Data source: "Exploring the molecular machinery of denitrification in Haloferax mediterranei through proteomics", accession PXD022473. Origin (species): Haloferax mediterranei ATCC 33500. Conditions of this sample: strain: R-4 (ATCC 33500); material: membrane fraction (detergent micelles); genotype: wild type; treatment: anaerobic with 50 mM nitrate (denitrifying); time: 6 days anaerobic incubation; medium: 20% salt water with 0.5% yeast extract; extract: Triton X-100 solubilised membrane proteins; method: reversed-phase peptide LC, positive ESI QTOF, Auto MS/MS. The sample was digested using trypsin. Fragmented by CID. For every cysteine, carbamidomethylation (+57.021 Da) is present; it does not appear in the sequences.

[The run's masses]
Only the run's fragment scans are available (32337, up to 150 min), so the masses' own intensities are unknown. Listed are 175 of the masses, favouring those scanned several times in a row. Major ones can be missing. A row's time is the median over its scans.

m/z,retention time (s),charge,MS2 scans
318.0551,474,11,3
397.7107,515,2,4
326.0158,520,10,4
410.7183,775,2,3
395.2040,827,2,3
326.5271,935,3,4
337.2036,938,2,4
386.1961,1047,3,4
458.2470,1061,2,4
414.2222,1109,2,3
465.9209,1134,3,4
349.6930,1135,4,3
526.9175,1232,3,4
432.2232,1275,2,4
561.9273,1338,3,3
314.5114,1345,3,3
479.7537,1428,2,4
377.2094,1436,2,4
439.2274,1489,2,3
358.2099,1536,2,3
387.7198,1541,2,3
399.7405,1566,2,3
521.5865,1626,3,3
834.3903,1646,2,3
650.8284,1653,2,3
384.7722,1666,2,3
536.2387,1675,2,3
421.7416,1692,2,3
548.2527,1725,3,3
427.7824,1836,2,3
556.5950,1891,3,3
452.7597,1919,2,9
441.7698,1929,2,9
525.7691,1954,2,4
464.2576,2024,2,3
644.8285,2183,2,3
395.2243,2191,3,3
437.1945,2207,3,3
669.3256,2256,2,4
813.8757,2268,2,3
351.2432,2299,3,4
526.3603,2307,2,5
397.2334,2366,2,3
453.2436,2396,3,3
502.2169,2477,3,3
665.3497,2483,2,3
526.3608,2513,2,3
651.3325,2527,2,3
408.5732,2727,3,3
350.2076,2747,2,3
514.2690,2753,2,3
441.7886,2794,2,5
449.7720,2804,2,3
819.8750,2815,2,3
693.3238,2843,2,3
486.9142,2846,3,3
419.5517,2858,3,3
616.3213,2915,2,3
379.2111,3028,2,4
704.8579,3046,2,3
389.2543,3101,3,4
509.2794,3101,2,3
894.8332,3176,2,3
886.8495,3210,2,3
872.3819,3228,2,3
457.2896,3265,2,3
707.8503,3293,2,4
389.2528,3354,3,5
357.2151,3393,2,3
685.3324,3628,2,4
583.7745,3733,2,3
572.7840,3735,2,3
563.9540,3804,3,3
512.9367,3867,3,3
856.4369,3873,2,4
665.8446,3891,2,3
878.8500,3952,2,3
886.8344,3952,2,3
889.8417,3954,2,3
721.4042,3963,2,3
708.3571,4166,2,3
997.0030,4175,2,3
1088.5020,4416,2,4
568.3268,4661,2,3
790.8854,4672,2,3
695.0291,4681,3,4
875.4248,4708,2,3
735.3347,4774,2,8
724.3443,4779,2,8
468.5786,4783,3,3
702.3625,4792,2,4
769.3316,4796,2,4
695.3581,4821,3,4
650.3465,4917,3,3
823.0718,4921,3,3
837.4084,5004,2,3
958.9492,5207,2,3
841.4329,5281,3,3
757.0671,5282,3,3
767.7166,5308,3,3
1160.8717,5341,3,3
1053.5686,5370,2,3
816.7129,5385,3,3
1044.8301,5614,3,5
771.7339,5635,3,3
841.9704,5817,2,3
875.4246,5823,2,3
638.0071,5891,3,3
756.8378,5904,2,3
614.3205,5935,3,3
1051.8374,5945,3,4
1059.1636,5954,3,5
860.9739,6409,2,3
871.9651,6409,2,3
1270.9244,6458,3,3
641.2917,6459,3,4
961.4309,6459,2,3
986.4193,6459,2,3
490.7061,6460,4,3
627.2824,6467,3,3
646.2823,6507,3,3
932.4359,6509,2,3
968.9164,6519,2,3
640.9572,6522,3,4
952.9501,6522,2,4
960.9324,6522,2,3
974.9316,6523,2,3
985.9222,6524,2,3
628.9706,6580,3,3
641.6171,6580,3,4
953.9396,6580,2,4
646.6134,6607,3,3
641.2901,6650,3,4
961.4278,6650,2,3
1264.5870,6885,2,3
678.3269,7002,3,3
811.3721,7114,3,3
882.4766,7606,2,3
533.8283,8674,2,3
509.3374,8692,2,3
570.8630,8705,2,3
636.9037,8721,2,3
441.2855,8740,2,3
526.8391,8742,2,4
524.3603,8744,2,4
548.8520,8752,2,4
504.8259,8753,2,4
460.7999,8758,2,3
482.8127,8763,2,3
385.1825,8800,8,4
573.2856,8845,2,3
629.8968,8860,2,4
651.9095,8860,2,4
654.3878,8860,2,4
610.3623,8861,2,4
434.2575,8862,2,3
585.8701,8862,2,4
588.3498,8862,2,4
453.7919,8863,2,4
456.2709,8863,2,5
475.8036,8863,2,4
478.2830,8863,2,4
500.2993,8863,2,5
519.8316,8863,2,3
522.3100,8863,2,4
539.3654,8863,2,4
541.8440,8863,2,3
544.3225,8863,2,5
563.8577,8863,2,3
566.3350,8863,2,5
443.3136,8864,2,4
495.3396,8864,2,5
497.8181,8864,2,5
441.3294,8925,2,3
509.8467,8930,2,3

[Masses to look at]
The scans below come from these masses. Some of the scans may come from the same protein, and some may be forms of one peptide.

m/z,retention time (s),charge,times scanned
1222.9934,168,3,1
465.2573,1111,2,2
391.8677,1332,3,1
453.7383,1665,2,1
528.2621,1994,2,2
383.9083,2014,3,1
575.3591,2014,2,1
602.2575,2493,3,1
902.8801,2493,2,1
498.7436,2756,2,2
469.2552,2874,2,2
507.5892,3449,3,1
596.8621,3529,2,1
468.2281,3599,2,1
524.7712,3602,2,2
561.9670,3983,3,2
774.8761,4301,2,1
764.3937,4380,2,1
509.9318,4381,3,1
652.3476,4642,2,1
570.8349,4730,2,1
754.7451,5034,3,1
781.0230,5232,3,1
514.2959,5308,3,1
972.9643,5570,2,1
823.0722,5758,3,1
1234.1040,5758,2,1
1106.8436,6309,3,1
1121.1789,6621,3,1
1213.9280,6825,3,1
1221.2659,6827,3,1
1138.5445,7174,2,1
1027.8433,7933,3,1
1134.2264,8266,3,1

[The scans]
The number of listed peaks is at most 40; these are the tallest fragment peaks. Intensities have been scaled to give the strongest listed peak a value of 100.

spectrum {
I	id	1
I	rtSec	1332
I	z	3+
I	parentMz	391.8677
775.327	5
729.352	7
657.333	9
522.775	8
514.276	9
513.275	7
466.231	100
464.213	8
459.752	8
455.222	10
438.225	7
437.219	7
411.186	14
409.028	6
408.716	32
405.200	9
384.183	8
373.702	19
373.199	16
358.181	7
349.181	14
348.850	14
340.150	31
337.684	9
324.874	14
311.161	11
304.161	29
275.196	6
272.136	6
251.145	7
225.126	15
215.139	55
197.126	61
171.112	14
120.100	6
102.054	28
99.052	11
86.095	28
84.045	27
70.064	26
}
Interpreted peaks:
466.231  y8++
215.139  a2
408.716  y7++
340.150  b3-H2O
304.161  y2
102.054  a1
86.095  L/I immonium
84.045  E-H2O immonium
373.199  y6++
225.126  b2-H2O
349.181  y9+++ isotope
171.112  int. AV
348.850  y9+++
411.186  b4-H2O
657.333  y5-NH3
337.684  y5++
522.775  y9++
272.136  int. RD
Plausible peptides:
1. ELDAAVRDER | confident, 99%

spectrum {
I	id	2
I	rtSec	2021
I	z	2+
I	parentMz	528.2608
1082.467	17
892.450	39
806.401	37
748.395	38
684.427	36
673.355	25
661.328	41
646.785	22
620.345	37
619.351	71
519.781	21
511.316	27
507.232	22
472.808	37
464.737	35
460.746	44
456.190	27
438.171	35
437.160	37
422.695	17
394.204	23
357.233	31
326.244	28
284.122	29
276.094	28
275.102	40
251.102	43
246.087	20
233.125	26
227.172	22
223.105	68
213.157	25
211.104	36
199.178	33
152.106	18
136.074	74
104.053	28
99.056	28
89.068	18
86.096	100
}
Interpreted peaks:
86.096  L/I immonium
136.074  Y immonium
619.351  y5
223.105  a2
251.102  b2
892.450  y8
748.395  y6
437.160  b4
284.122  int. GEP
394.204  y7-H2O++
Plausible peptides:
1. YSGEPYIAR | confident, 98%

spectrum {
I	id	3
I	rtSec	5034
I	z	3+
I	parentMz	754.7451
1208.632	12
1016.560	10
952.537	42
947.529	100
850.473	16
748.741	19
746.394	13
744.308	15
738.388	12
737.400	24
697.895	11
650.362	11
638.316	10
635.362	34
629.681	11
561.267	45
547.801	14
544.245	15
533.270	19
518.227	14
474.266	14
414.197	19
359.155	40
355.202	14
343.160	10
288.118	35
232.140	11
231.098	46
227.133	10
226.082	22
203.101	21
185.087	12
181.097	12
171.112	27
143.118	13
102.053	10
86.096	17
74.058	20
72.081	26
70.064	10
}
Interpreted peaks:
231.098  b2
952.537  y21++
359.155  b4
288.118  b3
72.081  V immonium
203.101  a2
74.058  T immonium
748.741  p-H2O+++
86.096  L/I immonium
232.140  y2
638.316  b7-H2O
1016.560  y23++
70.064  P immonium
Plausible peptides:
1. TEGAPTVGVGGVSLGGITALHVGGR | possible, 60%
Apparently also in the isolation window: AVENFPISGITFGR, charge 2, m/z 754.40; its peaks: b2 171.112, b4 414.197, b5 561.267, y6 650.362, y8 850.473, y9 947.529, y11 1208.632

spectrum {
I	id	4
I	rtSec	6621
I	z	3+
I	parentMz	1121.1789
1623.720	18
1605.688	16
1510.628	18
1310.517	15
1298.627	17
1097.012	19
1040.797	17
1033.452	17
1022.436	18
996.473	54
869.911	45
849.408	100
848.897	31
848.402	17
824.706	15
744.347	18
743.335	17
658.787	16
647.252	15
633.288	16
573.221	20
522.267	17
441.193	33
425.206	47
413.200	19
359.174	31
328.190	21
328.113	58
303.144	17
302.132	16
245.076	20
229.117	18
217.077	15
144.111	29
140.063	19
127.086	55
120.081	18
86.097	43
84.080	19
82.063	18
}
Interpreted peaks:
849.408  y7
328.113  int. PDD
996.473  y8
425.206  y7++
869.911  y14++
86.097  L/I immonium
359.174  int. PFN
1623.720  b14
120.081  F immonium
1510.628  b13
743.335  int. PDDIMK(+43.01)
1033.452  b9-NH3
522.267  y4
1298.627  y10
302.132  int. TEA
1605.688  b14-H2O
Plausible peptides:
1. TVPFNTDQFDESEIPDDIMK(+43.01)FPETEAFR | possible, 40%

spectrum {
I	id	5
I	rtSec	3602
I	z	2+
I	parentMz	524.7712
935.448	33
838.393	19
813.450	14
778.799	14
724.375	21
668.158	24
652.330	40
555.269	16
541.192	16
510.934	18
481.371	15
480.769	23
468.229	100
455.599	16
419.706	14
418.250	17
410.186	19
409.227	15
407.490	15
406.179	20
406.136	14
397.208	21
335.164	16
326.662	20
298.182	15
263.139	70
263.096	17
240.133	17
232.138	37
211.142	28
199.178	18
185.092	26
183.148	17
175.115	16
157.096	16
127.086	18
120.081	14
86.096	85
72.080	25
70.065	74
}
Interpreted peaks:
468.229  y8++
86.096  L/I immonium
70.065  P immonium
652.330  y5
232.138  y2
935.448  y8
211.142  b2
397.208  b4
838.393  y7
183.148  a2
555.269  y4
419.706  y7++
Plausible peptides:
1. LPDAPWHGR | probable, 95%

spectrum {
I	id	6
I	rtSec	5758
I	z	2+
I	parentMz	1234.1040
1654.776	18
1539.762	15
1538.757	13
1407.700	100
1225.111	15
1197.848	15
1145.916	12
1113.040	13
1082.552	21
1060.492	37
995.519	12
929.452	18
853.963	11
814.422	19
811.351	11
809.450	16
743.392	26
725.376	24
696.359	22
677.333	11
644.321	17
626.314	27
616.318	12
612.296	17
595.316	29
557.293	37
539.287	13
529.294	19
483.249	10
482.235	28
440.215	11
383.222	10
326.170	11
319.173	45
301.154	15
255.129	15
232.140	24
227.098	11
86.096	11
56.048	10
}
Interpreted peaks:
1407.700  y13
319.173  y3
1060.492  b11
557.293  b6
595.316  y5
482.235  y4
626.314  b7-H2O
743.392  b8
725.376  b8-H2O
232.140  y2
696.359  y6
1082.552  y10
529.294  a6
814.422  b9
929.452  b10
644.321  b7
809.450  y7
1225.111  p-H2O++
1539.762  y14 isotope
539.287  b6-H2O
1538.757  y14
1113.040  y22++
995.519  y9
86.096  L/I immonium
440.215  b5-H2O
326.170  b3-H2O
Plausible peptides:
1. EITGGVSVADMPDLSGELTLYSGR | confident, 99%

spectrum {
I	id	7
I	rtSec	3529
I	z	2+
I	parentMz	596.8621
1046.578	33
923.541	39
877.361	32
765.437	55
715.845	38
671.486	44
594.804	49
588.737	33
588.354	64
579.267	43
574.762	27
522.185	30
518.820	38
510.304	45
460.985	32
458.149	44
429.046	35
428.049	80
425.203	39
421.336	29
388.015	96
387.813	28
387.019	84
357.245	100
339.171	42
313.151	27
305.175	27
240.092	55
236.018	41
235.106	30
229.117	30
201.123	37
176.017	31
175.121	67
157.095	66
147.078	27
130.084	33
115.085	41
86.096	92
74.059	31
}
Interpreted peaks:
357.245  y3
86.096  L/I immonium
157.095  b1
588.354  p-NH3++
765.437  b7
510.304  y10-NH3++
923.541  y9
518.820  y10++
130.084  y1-NH3
Plausible peptides:
1. (+43.01)-ILAGRPNAPLK | possible, 40%

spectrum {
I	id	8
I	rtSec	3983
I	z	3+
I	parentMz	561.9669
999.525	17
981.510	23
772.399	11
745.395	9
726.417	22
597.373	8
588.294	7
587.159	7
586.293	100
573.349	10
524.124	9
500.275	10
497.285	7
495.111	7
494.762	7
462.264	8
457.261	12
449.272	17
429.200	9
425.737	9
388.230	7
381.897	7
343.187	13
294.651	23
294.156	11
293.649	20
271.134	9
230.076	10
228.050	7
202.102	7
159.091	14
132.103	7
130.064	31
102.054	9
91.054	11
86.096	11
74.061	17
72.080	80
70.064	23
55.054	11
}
Interpreted peaks:
586.293  y5
72.080  V immonium
70.064  P immonium
981.510  b8-H2O
726.417  b6
293.649  y5++
999.525  b8
159.091  W immonium
343.187  y6++
772.399  y7
86.096  L/I immonium
500.275  b8++
102.054  E immonium
597.373  b5
Plausible peptides:
1. RVLLDEWSVPEANR | probable, 85%

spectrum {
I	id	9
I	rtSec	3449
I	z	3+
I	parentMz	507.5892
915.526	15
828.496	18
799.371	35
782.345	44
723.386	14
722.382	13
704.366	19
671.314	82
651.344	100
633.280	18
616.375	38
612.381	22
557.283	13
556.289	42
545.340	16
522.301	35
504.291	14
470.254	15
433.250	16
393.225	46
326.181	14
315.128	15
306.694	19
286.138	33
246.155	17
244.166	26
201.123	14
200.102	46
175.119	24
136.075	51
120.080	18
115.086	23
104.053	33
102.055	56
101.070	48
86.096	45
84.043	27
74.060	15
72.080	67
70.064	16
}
Interpreted peaks:
651.344  b6
671.314  y5
102.055  E immonium
136.075  Y immonium
101.070  Q immonium
200.102  int. AQ
393.225  y3
86.096  L/I immonium
782.345  y6-NH3
556.289  y4
522.301  b5
799.371  y6
84.043  E-H2O immonium
175.119  y1
704.366  b7-H2O
120.080  F immonium
246.155  y2
433.250  b4-H2O
315.128  int. AQD
504.291  b5-H2O
201.123  int. LS
326.181  b6++
722.382  b7
Plausible peptides:
1. HLLSAEAQDYFAR | confident, 99%

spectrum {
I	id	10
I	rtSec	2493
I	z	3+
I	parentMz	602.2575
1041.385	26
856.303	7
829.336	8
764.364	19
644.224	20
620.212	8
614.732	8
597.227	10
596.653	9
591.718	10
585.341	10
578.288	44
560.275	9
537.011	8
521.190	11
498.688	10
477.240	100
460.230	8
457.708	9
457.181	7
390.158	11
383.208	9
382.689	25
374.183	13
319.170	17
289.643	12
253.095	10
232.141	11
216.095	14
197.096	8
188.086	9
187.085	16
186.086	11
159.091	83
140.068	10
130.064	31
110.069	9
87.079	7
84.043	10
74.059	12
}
Interpreted peaks:
477.240  y5
159.091  W immonium
578.288  y6
1041.385  b9
382.689  y7++
644.224  b5
764.364  y7
319.170  y3
74.059  T immonium
289.643  y6++
232.141  y2
186.086  int. GQ
521.190  b9++
84.043  E-H2O immonium
110.069  H immonium
560.275  y6-H2O
856.303  b7
Plausible peptides:
1. DEFHDPDGQWTGTSGR | probable, 90%

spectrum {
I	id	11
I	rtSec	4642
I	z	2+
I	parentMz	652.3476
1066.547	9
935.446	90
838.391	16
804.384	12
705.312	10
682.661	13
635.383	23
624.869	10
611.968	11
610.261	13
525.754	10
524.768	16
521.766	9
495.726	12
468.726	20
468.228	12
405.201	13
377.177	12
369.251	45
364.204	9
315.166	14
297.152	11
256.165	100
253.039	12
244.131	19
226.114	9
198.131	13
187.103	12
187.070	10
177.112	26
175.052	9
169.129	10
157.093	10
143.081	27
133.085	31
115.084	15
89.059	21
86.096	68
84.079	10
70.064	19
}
Interpreted peaks:
256.165  b2
935.446  y8
86.096  L/I immonium
369.251  b3
143.081  b1
70.064  P immonium
838.391  y7
524.768  y9++
468.228  y8++
187.070  int. DA
Plausible peptides:
1. (+43.01)-VILPDAPWHGR | unlikely, 25%

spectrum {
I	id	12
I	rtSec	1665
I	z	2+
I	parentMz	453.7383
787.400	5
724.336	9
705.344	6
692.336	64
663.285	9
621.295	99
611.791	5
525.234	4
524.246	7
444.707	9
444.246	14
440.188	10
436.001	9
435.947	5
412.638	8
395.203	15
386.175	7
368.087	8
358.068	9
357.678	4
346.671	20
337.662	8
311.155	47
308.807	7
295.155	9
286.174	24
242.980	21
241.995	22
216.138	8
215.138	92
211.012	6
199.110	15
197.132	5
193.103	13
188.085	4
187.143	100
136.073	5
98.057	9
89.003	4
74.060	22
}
Interpreted peaks:
187.143  a2
621.295  y5
215.138  b2
692.336  y6
311.155  y5++
286.174  b3
74.060  a1
346.671  y6++
395.203  y3
524.246  y4
Plausible peptides:
1. TLAPEGYR | confident, 99%

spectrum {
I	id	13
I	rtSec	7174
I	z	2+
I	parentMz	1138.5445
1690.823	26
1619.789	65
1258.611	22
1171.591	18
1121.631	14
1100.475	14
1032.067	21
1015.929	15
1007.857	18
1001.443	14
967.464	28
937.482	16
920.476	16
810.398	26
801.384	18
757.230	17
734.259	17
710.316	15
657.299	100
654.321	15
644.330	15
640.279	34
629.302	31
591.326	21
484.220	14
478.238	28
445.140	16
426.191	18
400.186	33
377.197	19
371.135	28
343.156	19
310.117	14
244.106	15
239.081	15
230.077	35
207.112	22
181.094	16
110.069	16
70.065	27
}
Interpreted peaks:
657.299  b6
1619.789  y14
230.077  b2
640.279  b6-NH3
400.186  b4
629.302  a6
967.464  y17++
478.238  y4
70.065  P immonium
1690.823  y15
810.398  y14++
1258.611  y11
591.326  y5
377.197  y3
343.156  b3
1171.591  y10
801.384  y14-H2O++
937.482  y8
920.476  y8-NH3
244.106  int. GW
1001.443  b9-NH3
Plausible peptides:
1. DNIGWAPTYSSFQAFITAMR | confident, 99%

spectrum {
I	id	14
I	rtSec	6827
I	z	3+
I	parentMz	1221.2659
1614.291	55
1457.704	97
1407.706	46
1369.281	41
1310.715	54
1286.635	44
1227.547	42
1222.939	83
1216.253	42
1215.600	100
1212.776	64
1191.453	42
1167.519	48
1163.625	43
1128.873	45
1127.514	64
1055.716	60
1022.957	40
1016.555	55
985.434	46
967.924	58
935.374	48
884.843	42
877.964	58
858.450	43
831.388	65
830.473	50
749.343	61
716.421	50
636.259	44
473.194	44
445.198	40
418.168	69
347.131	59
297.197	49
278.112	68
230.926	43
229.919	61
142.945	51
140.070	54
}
Interpreted peaks:
1215.600  p-NH3+++
418.168  b4-H2O
278.112  b2
831.388  b8-NH3
749.343  b7
347.131  b3-H2O
1016.555  y11
1310.715  y13
716.421  y8
830.473  y9
1407.706  y27++
1286.635  y25++
636.259  b6
1163.625  y12
Plausible peptides:
1. YNSAAELVNQIQTEGQNSPADVFFSVNAGSLGALK and a sodium ion in place of a proton (+21.982 Da), position not fixed by the fragments | possible, 40%

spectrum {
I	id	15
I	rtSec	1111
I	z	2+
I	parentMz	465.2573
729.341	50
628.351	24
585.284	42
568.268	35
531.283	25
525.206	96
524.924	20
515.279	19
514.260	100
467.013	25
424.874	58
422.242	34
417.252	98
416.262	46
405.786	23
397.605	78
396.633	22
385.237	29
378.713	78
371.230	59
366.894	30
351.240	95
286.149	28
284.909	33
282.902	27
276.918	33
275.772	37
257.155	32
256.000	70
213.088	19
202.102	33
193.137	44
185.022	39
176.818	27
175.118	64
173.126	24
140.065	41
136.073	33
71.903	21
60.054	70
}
Interpreted peaks:
514.260  b4
175.118  y1
371.230  a3
416.262  y4
568.268  b5-NH3
257.155  y2-NH3
286.149  b2
531.283  y5
Plausible peptides:
1. RELDAAVR | probable, 90%

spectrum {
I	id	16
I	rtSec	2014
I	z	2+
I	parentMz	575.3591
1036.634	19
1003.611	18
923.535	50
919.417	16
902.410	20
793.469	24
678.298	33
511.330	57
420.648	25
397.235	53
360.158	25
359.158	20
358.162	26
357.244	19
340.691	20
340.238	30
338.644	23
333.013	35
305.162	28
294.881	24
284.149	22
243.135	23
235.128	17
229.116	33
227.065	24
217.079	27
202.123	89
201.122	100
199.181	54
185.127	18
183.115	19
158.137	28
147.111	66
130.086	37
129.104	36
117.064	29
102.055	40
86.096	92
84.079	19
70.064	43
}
Interpreted peaks:
86.096  L/I immonium
147.111  y1
511.330  b5
199.181  a2
397.235  b8++
923.535  y9
70.064  P immonium
130.086  y1-NH3
793.469  b8
357.244  y3
1036.634  y10
84.079  K-NH3 immonium
1003.611  b10
Plausible peptides:
1. ILAGRPNAPLK | confident, 99%

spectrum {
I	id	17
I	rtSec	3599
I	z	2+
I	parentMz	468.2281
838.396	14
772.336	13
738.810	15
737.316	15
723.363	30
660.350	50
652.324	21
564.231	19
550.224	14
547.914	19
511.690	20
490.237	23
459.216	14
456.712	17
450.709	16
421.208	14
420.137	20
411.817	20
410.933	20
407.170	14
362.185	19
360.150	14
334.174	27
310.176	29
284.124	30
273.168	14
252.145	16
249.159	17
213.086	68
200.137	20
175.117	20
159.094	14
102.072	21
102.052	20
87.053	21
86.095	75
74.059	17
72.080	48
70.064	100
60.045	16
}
Relative to scan 5, the neutral mass is about 113.09 Da lighter. The peaks in common include scan 5's y5 and y7. Shifted by that mass: that scan's b4 to 284.124 (b3 here).
Interpreted peaks:
70.064  P immonium
213.086  b2
723.363  y6
284.124  b3
652.324  y5
175.117  y1
362.185  y6++
838.396  y7
459.216  p-H2O++
Plausible peptides:
1. PDAPWHGR | probable, 95%

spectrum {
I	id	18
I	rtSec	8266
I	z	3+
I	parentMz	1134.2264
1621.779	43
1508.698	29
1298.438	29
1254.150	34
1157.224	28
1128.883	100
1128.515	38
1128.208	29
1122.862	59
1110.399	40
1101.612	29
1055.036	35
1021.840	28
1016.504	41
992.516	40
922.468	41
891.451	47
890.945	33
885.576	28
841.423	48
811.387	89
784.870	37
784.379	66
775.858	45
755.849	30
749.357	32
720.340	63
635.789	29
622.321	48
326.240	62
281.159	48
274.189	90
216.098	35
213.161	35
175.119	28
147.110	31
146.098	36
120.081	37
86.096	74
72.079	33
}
Interpreted peaks:
274.189  y2
811.387  y15++
86.096  L/I immonium
622.321  y5
1621.779  y15
992.516  y9
120.081  F immonium
216.098  int. AGS
72.079  V immonium
1128.208  p-H2O+++
1508.698  y14
175.119  y1
Plausible peptides:
1. TAFTSGDAGSIFNVAGALVLNTADDADLASNFVR | possible, 60%

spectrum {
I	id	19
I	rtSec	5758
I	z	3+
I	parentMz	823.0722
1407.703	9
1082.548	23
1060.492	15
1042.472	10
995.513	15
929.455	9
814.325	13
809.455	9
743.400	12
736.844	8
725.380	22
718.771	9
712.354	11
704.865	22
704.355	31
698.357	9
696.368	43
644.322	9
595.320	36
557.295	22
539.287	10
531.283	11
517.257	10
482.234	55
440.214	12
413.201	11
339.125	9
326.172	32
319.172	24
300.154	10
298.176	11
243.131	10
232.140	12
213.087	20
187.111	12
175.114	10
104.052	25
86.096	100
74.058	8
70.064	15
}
The same neutral mass as scan 6, in a different charge state and at about the same time. Recurring here: scan 6's y3, y4, y5, y6, y7, y9, y10 and y13.
Interpreted peaks:
86.096  L/I immonium
482.234  y4
696.368  y6
595.320  y5
326.172  b3-H2O
704.355  y13++
104.052  M immonium
319.172  y3
1082.548  y10
557.295  b6
725.380  b8-H2O
213.087  int. PD
995.513  y9
70.064  P immonium
1060.492  b11
440.214  b5-H2O
232.140  y2
743.400  b8
413.201  int. PDLS
243.131  b2
1042.472  b11-H2O
539.287  b6-H2O
300.154  int. GEL
644.322  b7
809.455  y7
929.455  b10
1407.703  y13
Plausible peptides:
1. EITGGVSVADMPDLSGELTLYSGR | confident, 99%

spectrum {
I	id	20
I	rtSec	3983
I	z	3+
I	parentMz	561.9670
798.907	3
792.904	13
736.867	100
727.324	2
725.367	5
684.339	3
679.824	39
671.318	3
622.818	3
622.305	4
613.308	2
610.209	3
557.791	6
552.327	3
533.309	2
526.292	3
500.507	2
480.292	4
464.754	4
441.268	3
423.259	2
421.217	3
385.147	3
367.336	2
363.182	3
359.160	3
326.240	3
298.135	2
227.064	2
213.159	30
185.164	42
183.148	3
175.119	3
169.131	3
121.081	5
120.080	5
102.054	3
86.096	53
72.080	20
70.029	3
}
Interpreted peaks:
86.096  L/I immonium
185.164  a2
679.824  y11++
213.159  b2
72.080  V immonium
792.904  y13++
557.791  y9++
725.367  y6-NH3
622.305  y10++
464.754  y8++
102.054  E immonium
175.119  y1
363.182  y6-NH3++
326.240  b3
441.268  b4
671.318  y11-NH3++
613.308  y10-H2O++
423.259  b4-H2O
Plausible peptides:
1. VLLDEWSVPEANRR | confident, 99%

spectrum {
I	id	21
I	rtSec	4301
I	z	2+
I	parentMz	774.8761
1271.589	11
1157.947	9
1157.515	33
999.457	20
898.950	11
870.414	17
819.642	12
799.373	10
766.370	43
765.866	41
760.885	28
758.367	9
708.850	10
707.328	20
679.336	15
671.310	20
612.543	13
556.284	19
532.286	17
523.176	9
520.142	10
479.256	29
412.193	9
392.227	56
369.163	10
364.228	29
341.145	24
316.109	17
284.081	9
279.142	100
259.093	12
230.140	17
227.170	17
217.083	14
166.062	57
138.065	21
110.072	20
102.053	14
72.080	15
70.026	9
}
Relative to scan 9, the neutral mass is about 27.99 Da heavier. Recurring here: that scan's y4, y5 and y6. Shifted by that mass: that scan's b6 to 679.336.
Interpreted peaks:
279.142  b2
166.062  b1
392.227  b3
766.370  p-NH3++
765.866  p-H2O++
1157.515  y10
364.228  a3
479.256  b4
138.065  a1
671.310  y5
110.072  H immonium
999.457  y8
556.284  y4
870.414  y7
532.286  b5-H2O
679.336  b6
799.373  y6
Plausible peptides:
1. (+27.99)-HLLSAEAQDYFAR | probable, 90%

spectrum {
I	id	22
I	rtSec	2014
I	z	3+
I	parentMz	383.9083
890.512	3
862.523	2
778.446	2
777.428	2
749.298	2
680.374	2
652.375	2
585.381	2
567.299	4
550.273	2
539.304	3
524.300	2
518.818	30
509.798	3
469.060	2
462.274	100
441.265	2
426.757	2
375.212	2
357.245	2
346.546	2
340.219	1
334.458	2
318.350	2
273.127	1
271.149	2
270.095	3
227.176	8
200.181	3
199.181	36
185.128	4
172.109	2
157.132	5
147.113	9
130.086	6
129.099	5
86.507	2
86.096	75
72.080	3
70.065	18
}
Interpreted peaks:
462.274  y9++
86.096  L/I immonium
199.181  a2
518.818  y10++
70.065  P immonium
147.113  y1
227.176  b2
130.086  y1-NH3
157.132  int. LA-CO
185.128  int. LA
890.512  b9
426.757  y8++
357.245  y3
778.446  y7-NH3
862.523  a9
340.219  y3-NH3
Plausible peptides:
1. ILAGRPNAPLK | confident, 99%

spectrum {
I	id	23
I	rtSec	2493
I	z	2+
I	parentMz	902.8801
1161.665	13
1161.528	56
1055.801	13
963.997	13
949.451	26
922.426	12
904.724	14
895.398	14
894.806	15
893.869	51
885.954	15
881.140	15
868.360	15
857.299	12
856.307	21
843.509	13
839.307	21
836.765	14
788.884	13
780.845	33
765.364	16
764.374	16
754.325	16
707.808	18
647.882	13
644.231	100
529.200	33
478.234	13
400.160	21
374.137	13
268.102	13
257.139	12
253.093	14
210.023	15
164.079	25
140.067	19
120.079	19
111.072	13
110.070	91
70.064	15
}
Same neutral mass as scan 10, at another charge and at about the same time. Recurring here: scan 10's b5, b7 and y7.
Interpreted peaks:
644.231  b5
110.070  H immonium
1161.528  y11
893.869  p-H2O++
780.845  y14++
529.200  b4
949.451  y9
856.307  b7
400.160  int. FHD
120.079  F immonium
764.374  y7
70.064  P immonium
253.093  int. HD
111.072  H immonium isotope
374.137  b3-H2O
Plausible peptides:
1. DEFHDPDGQWTGTSGR | probable, 90%

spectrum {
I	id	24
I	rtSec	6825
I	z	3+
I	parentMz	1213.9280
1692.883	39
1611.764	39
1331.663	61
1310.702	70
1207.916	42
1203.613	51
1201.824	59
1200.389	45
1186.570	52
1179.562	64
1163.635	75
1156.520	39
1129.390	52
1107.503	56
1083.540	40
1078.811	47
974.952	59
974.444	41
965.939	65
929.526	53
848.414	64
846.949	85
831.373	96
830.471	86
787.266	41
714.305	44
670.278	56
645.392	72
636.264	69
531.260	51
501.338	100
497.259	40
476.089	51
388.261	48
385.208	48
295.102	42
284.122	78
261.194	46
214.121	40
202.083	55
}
Interpreted peaks:
501.338  y5
831.373  b8-NH3
830.471  y9
846.949  y17++
284.122  int. PAD
1163.635  y12
645.392  y7
1310.702  y13
636.264  b6
848.414  b8
1331.663  b12
202.083  int. NS
929.526  y10
1186.570  b11-NH3
1203.613  b11
388.261  y4
385.208  int. AAEL
1207.916  p-H2O+++
1692.883  y17
Plausible peptides:
1. YNSAAELVNQIQTEGQNSPADVFFSVNAGSLGALK | probable, 90%

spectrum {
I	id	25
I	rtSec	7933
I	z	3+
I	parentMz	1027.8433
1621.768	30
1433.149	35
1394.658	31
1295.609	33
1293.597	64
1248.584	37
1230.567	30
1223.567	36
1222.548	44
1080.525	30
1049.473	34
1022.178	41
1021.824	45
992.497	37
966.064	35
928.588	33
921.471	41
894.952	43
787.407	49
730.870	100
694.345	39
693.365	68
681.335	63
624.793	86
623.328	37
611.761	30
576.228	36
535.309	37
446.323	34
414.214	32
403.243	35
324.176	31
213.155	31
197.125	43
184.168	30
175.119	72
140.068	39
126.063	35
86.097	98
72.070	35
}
Interpreted peaks:
86.097  L/I immonium
175.119  y1
693.365  y6
1293.597  y12
1021.824  p-H2O+++
1222.548  y11
921.471  y8
1022.178  p-NH3+++
992.497  y9
1248.584  b14
535.309  y4
576.228  b7
403.243  y3-H2O
1049.473  b11
1394.658  y13
1621.768  y15
1230.567  b14-H2O
Plausible peptides:
1. TSGDAGSIFNVAGALVLNTADDADLASNFVR | probable, 90%

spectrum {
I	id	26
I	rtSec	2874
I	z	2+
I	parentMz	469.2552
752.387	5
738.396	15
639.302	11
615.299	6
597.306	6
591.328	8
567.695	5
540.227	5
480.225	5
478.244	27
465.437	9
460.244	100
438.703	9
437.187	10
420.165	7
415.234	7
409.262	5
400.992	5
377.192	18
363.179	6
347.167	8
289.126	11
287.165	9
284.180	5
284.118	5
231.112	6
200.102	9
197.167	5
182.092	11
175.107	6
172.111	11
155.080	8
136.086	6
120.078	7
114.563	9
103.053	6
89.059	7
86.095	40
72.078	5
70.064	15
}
Compared with scan 13, this peptide measures about 1338.58 Da lighter. Shared peaks include scan 13's y3, y4 and y5.
Interpreted peaks:
460.244  p-H2O++
86.095  L/I immonium
478.244  y4
377.192  y3
738.396  y6
172.111  a2
182.092  b2-H2O
287.165  y5-H2O++
200.102  b2
591.328  y5
347.167  b3
231.112  y4-NH3++
Plausible peptides:
1. QAFITAMR | probable, 90%

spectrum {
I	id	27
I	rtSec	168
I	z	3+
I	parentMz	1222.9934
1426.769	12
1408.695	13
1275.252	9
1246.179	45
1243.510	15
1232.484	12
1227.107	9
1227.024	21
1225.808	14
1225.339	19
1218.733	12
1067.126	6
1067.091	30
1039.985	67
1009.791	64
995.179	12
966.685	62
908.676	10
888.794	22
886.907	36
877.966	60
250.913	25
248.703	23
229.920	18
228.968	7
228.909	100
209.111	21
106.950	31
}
Interpreted peaks: none
Plausible peptides: unidentified

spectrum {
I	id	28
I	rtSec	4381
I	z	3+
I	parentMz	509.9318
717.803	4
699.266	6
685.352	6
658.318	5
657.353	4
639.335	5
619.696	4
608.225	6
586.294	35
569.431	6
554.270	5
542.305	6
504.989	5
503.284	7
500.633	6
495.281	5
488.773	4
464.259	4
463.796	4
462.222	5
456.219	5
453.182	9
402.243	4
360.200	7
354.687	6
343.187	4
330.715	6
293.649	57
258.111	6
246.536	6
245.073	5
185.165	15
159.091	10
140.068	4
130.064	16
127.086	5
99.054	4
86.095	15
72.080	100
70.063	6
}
Relative to scan 8, this peptide measures about 156.11 Da lighter. Recurring here: that scan's y5, y5++ and y6++.
Interpreted peaks:
72.080  V immonium
293.649  y5++
586.294  y5
185.165  a2
86.095  L/I immonium
159.091  W immonium
360.200  y3
685.352  y6
70.063  P immonium
658.318  y11++
343.187  y6++
Plausible peptides:
1. VLLDEWSVPEANR | probable, 90%

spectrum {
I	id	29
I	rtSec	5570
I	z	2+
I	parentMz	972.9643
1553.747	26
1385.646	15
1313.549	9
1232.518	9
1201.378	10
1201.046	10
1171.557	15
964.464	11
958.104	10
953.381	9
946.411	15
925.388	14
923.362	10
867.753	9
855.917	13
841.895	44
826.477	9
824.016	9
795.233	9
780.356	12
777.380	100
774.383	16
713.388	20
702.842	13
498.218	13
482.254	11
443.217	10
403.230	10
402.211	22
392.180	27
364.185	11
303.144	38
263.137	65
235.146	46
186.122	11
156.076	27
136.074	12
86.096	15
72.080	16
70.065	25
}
Interpreted peaks:
777.380  y14++
263.137  b2
235.146  a2
841.895  y15++
303.144  y2
156.076  y1
392.180  b3
1553.747  y14
70.065  P immonium
402.211  y3
713.388  y6
72.080  V immonium
86.096  L/I immonium
1171.557  y10
1385.646  y12
498.218  int. PADVD
136.074  Y immonium
364.185  a3
826.477  y7
1232.518  b11
Plausible peptides:
1. VYEPADVDDDLPTLVFH | confident, 99%

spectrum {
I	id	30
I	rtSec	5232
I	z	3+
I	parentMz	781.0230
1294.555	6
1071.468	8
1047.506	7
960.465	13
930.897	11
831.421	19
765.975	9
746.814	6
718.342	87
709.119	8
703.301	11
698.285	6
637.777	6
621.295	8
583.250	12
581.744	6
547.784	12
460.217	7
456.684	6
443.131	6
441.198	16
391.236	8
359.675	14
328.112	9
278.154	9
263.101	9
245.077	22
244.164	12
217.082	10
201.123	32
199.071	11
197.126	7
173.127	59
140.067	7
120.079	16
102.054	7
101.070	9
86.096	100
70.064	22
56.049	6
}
Interpreted peaks:
86.096  L/I immonium
718.342  y6
173.127  a2
201.123  b2
245.077  int. DE
70.064  P immonium
831.421  y7
120.079  F immonium
441.198  int. IPDD
359.675  y6++
960.465  y8
199.071  int. TD-H2O
703.301  int. PFNTDQ
217.082  int. TD
263.101  int. FD
101.070  Q immonium
278.154  y2
328.112  int. PDD
621.295  y5
391.236  y3
460.217  int. PFNT
1047.506  y9
102.054  E immonium
197.126  int. VP
637.777  y11-NH3++
1294.555  b11
Plausible peptides:
1. TVPFNTDQFDESEIPDDIMK | probable, 90%

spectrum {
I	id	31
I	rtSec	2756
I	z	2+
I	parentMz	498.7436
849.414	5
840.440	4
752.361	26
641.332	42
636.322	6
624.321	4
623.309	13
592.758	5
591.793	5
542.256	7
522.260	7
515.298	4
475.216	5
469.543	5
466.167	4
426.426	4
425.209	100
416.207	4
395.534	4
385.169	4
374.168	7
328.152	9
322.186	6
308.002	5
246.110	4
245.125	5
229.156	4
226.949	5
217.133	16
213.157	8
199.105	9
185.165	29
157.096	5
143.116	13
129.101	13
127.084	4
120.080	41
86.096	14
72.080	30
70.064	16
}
Interpreted peaks:
425.209  y7++
120.080  F immonium
752.361  y6
70.064  P immonium
217.133  a2
623.309  y5
374.168  b3
522.260  y4
322.186  y2
475.216  b4
849.414  y7
245.125  b2
416.207  y7-H2O++
Plausible peptides:
1. FPETEAFR | confident, 99%

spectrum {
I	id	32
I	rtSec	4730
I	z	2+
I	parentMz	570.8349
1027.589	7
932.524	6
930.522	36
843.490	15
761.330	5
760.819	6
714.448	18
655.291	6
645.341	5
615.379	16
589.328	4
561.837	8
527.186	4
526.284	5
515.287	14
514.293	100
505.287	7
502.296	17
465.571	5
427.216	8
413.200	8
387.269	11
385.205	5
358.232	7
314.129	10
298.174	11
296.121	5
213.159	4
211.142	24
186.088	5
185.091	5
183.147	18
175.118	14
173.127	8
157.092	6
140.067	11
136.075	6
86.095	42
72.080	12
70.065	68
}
Interpreted peaks:
514.293  y9++
70.065  P immonium
86.095  L/I immonium
930.522  y8
211.142  b2
714.448  y6
183.147  a2
502.296  y4
615.379  y5
843.490  y7
175.118  y1
72.080  V immonium
387.269  y3
298.174  b3
413.200  int. PSEV
427.216  b4
505.287  y9-H2O++
185.091  int. PS
526.284  b5
213.159  int. VL
Plausible peptides:
1. LPSEVLDLVR | confident, 99%

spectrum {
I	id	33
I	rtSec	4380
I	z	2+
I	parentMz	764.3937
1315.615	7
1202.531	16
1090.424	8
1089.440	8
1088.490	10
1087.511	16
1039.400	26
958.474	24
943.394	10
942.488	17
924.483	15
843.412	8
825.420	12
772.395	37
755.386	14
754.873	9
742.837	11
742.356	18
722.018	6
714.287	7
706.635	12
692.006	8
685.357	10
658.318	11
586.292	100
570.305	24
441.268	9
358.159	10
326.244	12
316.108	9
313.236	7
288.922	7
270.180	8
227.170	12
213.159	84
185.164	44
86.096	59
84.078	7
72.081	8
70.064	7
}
The same neutral mass as scan 28, in a different charge state and at about the same time. Recurring here: scan 28's y5, y6 and y11++.
Interpreted peaks:
586.292  y5
213.159  b2
86.096  L/I immonium
185.164  a2
772.395  y7
570.305  b5
958.474  y8
942.488  b8
1087.511  y9
1202.531  y10
924.483  b8-H2O
755.386  p-H2O++
326.244  b3
825.420  b7-H2O
658.318  y11++
685.357  y6
358.159  int. LDE
441.268  b4
843.412  b7
72.081  V immonium
70.064  P immonium
1315.615  y11
Plausible peptides:
1. VLLDEWSVPEANR | confident, 99%

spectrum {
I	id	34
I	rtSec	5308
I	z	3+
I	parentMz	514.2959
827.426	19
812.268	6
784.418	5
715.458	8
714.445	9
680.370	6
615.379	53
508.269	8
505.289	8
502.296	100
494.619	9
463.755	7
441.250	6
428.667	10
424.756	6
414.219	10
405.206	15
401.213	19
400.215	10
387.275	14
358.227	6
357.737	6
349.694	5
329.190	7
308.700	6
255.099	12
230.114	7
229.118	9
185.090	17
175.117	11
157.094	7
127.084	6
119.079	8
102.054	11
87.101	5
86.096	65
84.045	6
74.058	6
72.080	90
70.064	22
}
Against scan 32, the neutral mass is about 400.21 Da heavier. Recurring here: scan 32's y1, y3, y4, y5 and y6. Shifted by that mass: that scan's b4 to 827.426 (b7 here).
Interpreted peaks:
502.296  y4
72.080  V immonium
86.096  L/I immonium
615.379  y5
70.064  P immonium
827.426  b7
401.213  b3
185.090  int. PS
405.206  b7-H2O++
387.275  y3
102.054  E immonium
175.117  y1
414.219  b7++
714.445  y6
229.118  int. EV
505.289  y9-H2O++
230.114  b2
463.755  b8++
84.045  E-H2O immonium
680.370  b6-H2O
349.694  b6++
87.101  L/I immonium isotope
Plausible peptides:
1. TQK(+43.01)LPSEVLDLVR | likely, 65%
2. (+43.01)-TQKLPSEVLDLVR | unlikely, 20%
These differ only in where the modification sits.

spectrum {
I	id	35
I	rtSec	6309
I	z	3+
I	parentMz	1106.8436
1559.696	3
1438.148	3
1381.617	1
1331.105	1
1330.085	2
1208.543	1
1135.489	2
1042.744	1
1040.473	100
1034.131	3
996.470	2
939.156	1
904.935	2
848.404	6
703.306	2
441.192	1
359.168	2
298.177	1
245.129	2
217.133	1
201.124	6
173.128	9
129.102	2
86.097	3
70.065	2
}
Interpreted peaks:
173.128  a2
848.404  y14++
201.124  b2
86.097  L/I immonium
1559.696  y26++
70.065  P immonium
359.168  int. PFN
996.470  y8
904.935  y15++
1330.085  y22++
703.306  int. PFNTDQ
1208.543  y20++
1381.617  b12
298.177  b3
Plausible peptides:
1. TVPFNTDQFDESEIPDDIMKFPETEAFR | probable, 90%

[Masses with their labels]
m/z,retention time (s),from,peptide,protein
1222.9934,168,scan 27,unassigned,-
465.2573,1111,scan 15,RELDAAVR,Abhydrolase domain-containing 18 (I3R5H1)
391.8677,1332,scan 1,ELDAAVRDER,Abhydrolase domain-containing 18 (I3R5H1)
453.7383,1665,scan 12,TLAPEGYR,Abhydrolase domain-containing 18 (I3R5H1)
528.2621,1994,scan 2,YSGEPYIAR,Abhydrolase domain-containing 18 (I3R5H1)
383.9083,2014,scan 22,ILAGRPNAPLK,sfuA
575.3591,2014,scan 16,ILAGRPNAPLK,sfuA
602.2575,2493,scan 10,DEFHDPDGQWTGTSGR,sfuA
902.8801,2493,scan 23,DEFHDPDGQWTGTSGR,sfuA
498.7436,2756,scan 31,FPETEAFR,sfuA
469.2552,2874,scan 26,QAFITAMR,sfuA
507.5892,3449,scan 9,HLLSAEAQDYFAR,sfuA
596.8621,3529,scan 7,(+43.01)-ILAGRPNAPLK (only a guess),"sfuA, if the peptide is right"
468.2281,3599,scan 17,PDAPWHGR,Abhydrolase domain-containing 18 (I3R5H1)
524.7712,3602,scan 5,LPDAPWHGR,Abhydrolase domain-containing 18 (I3R5H1)
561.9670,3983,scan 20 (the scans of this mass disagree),VLLDEWSVPEANRR,Abhydrolase domain-containing 18 (I3R5H1)
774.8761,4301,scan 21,(+27.99)-HLLSAEAQDYFAR,sfuA
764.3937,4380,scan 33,VLLDEWSVPEANR,Abhydrolase domain-containing 18 (I3R5H1)
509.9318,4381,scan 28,VLLDEWSVPEANR,Abhydrolase domain-containing 18 (I3R5H1)
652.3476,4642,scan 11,(+43.01)-VILPDAPWHGR (only a guess),"Abhydrolase domain-containing 18 (I3R5H1), if the peptide is right"
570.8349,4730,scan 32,LPSEVLDLVR,sfuA
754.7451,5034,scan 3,TEGAPTVGVGGVSLGGITALHVGGR (uncertain),"Abhydrolase domain-containing 18 (I3R5H1), if the peptide is right"
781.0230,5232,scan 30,TVPFNTDQFDESEIPDDIMK,sfuA
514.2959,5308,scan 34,TQK(+43.01)LPSEVLDLVR (site uncertain),sfuA
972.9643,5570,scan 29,VYEPADVDDDLPTLVFH,Abhydrolase domain-containing 18 (I3R5H1)
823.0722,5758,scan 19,EITGGVSVADMPDLSGELTLYSGR,sfuA
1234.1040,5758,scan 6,EITGGVSVADMPDLSGELTLYSGR,sfuA
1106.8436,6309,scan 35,TVPFNTDQFDESEIPDDIMKFPETEAFR,sfuA
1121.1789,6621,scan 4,TVPFNTDQFDESEIPDDIMK(+43.01)FPETEAFR (only a guess),"sfuA, if the peptide is right"
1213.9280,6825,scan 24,YNSAAELVNQIQTEGQNSPADVFFSVNAGSLGALK,sfuA
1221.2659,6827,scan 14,YNSAAELVNQIQTEGQNSPADVFFSVNAGSLGALK with a sodium ion in place of a proton (+21.982 Da) (unlocalised) (only a guess),"sfuA, if the peptide is right"
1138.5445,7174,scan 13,DNIGWAPTYSSFQAFITAMR,sfuA
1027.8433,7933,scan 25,TSGDAGSIFNVAGALVLNTADDADLASNFVR,sfuA
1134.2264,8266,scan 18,TAFTSGDAGSIFNVAGALVLNTADDADLASNFVR (uncertain),"sfuA, if the peptide is right"

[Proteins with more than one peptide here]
- Scans 1, 2, 5, 8, 12, 15, 17, 20, 28, 29 and 33: 10 peptides of Abhydrolase domain-containing 18 (HFX_1776, I3R5H1). These scans cover residues 222-238, 260-267, 270-278, 285-293, 430-444 and 469-479 of its 484 residues. Scans 3 and 11 may belong here too.
- Scans 6, 9, 10, 13, 16, 19, 21, 22, 23, 24, 25, 26, 30, 31, 32, 34 and 35: 13 peptides of ABC-type iron(III) transport system,substrate-binding protein (sfuA, I3R5I9). These scans cover residues 64-87, 112-146, 151-179, 182-229, 280-290 and 294-337 of its 387 residues. Scans 4, 7, 14 and 18 may belong here too.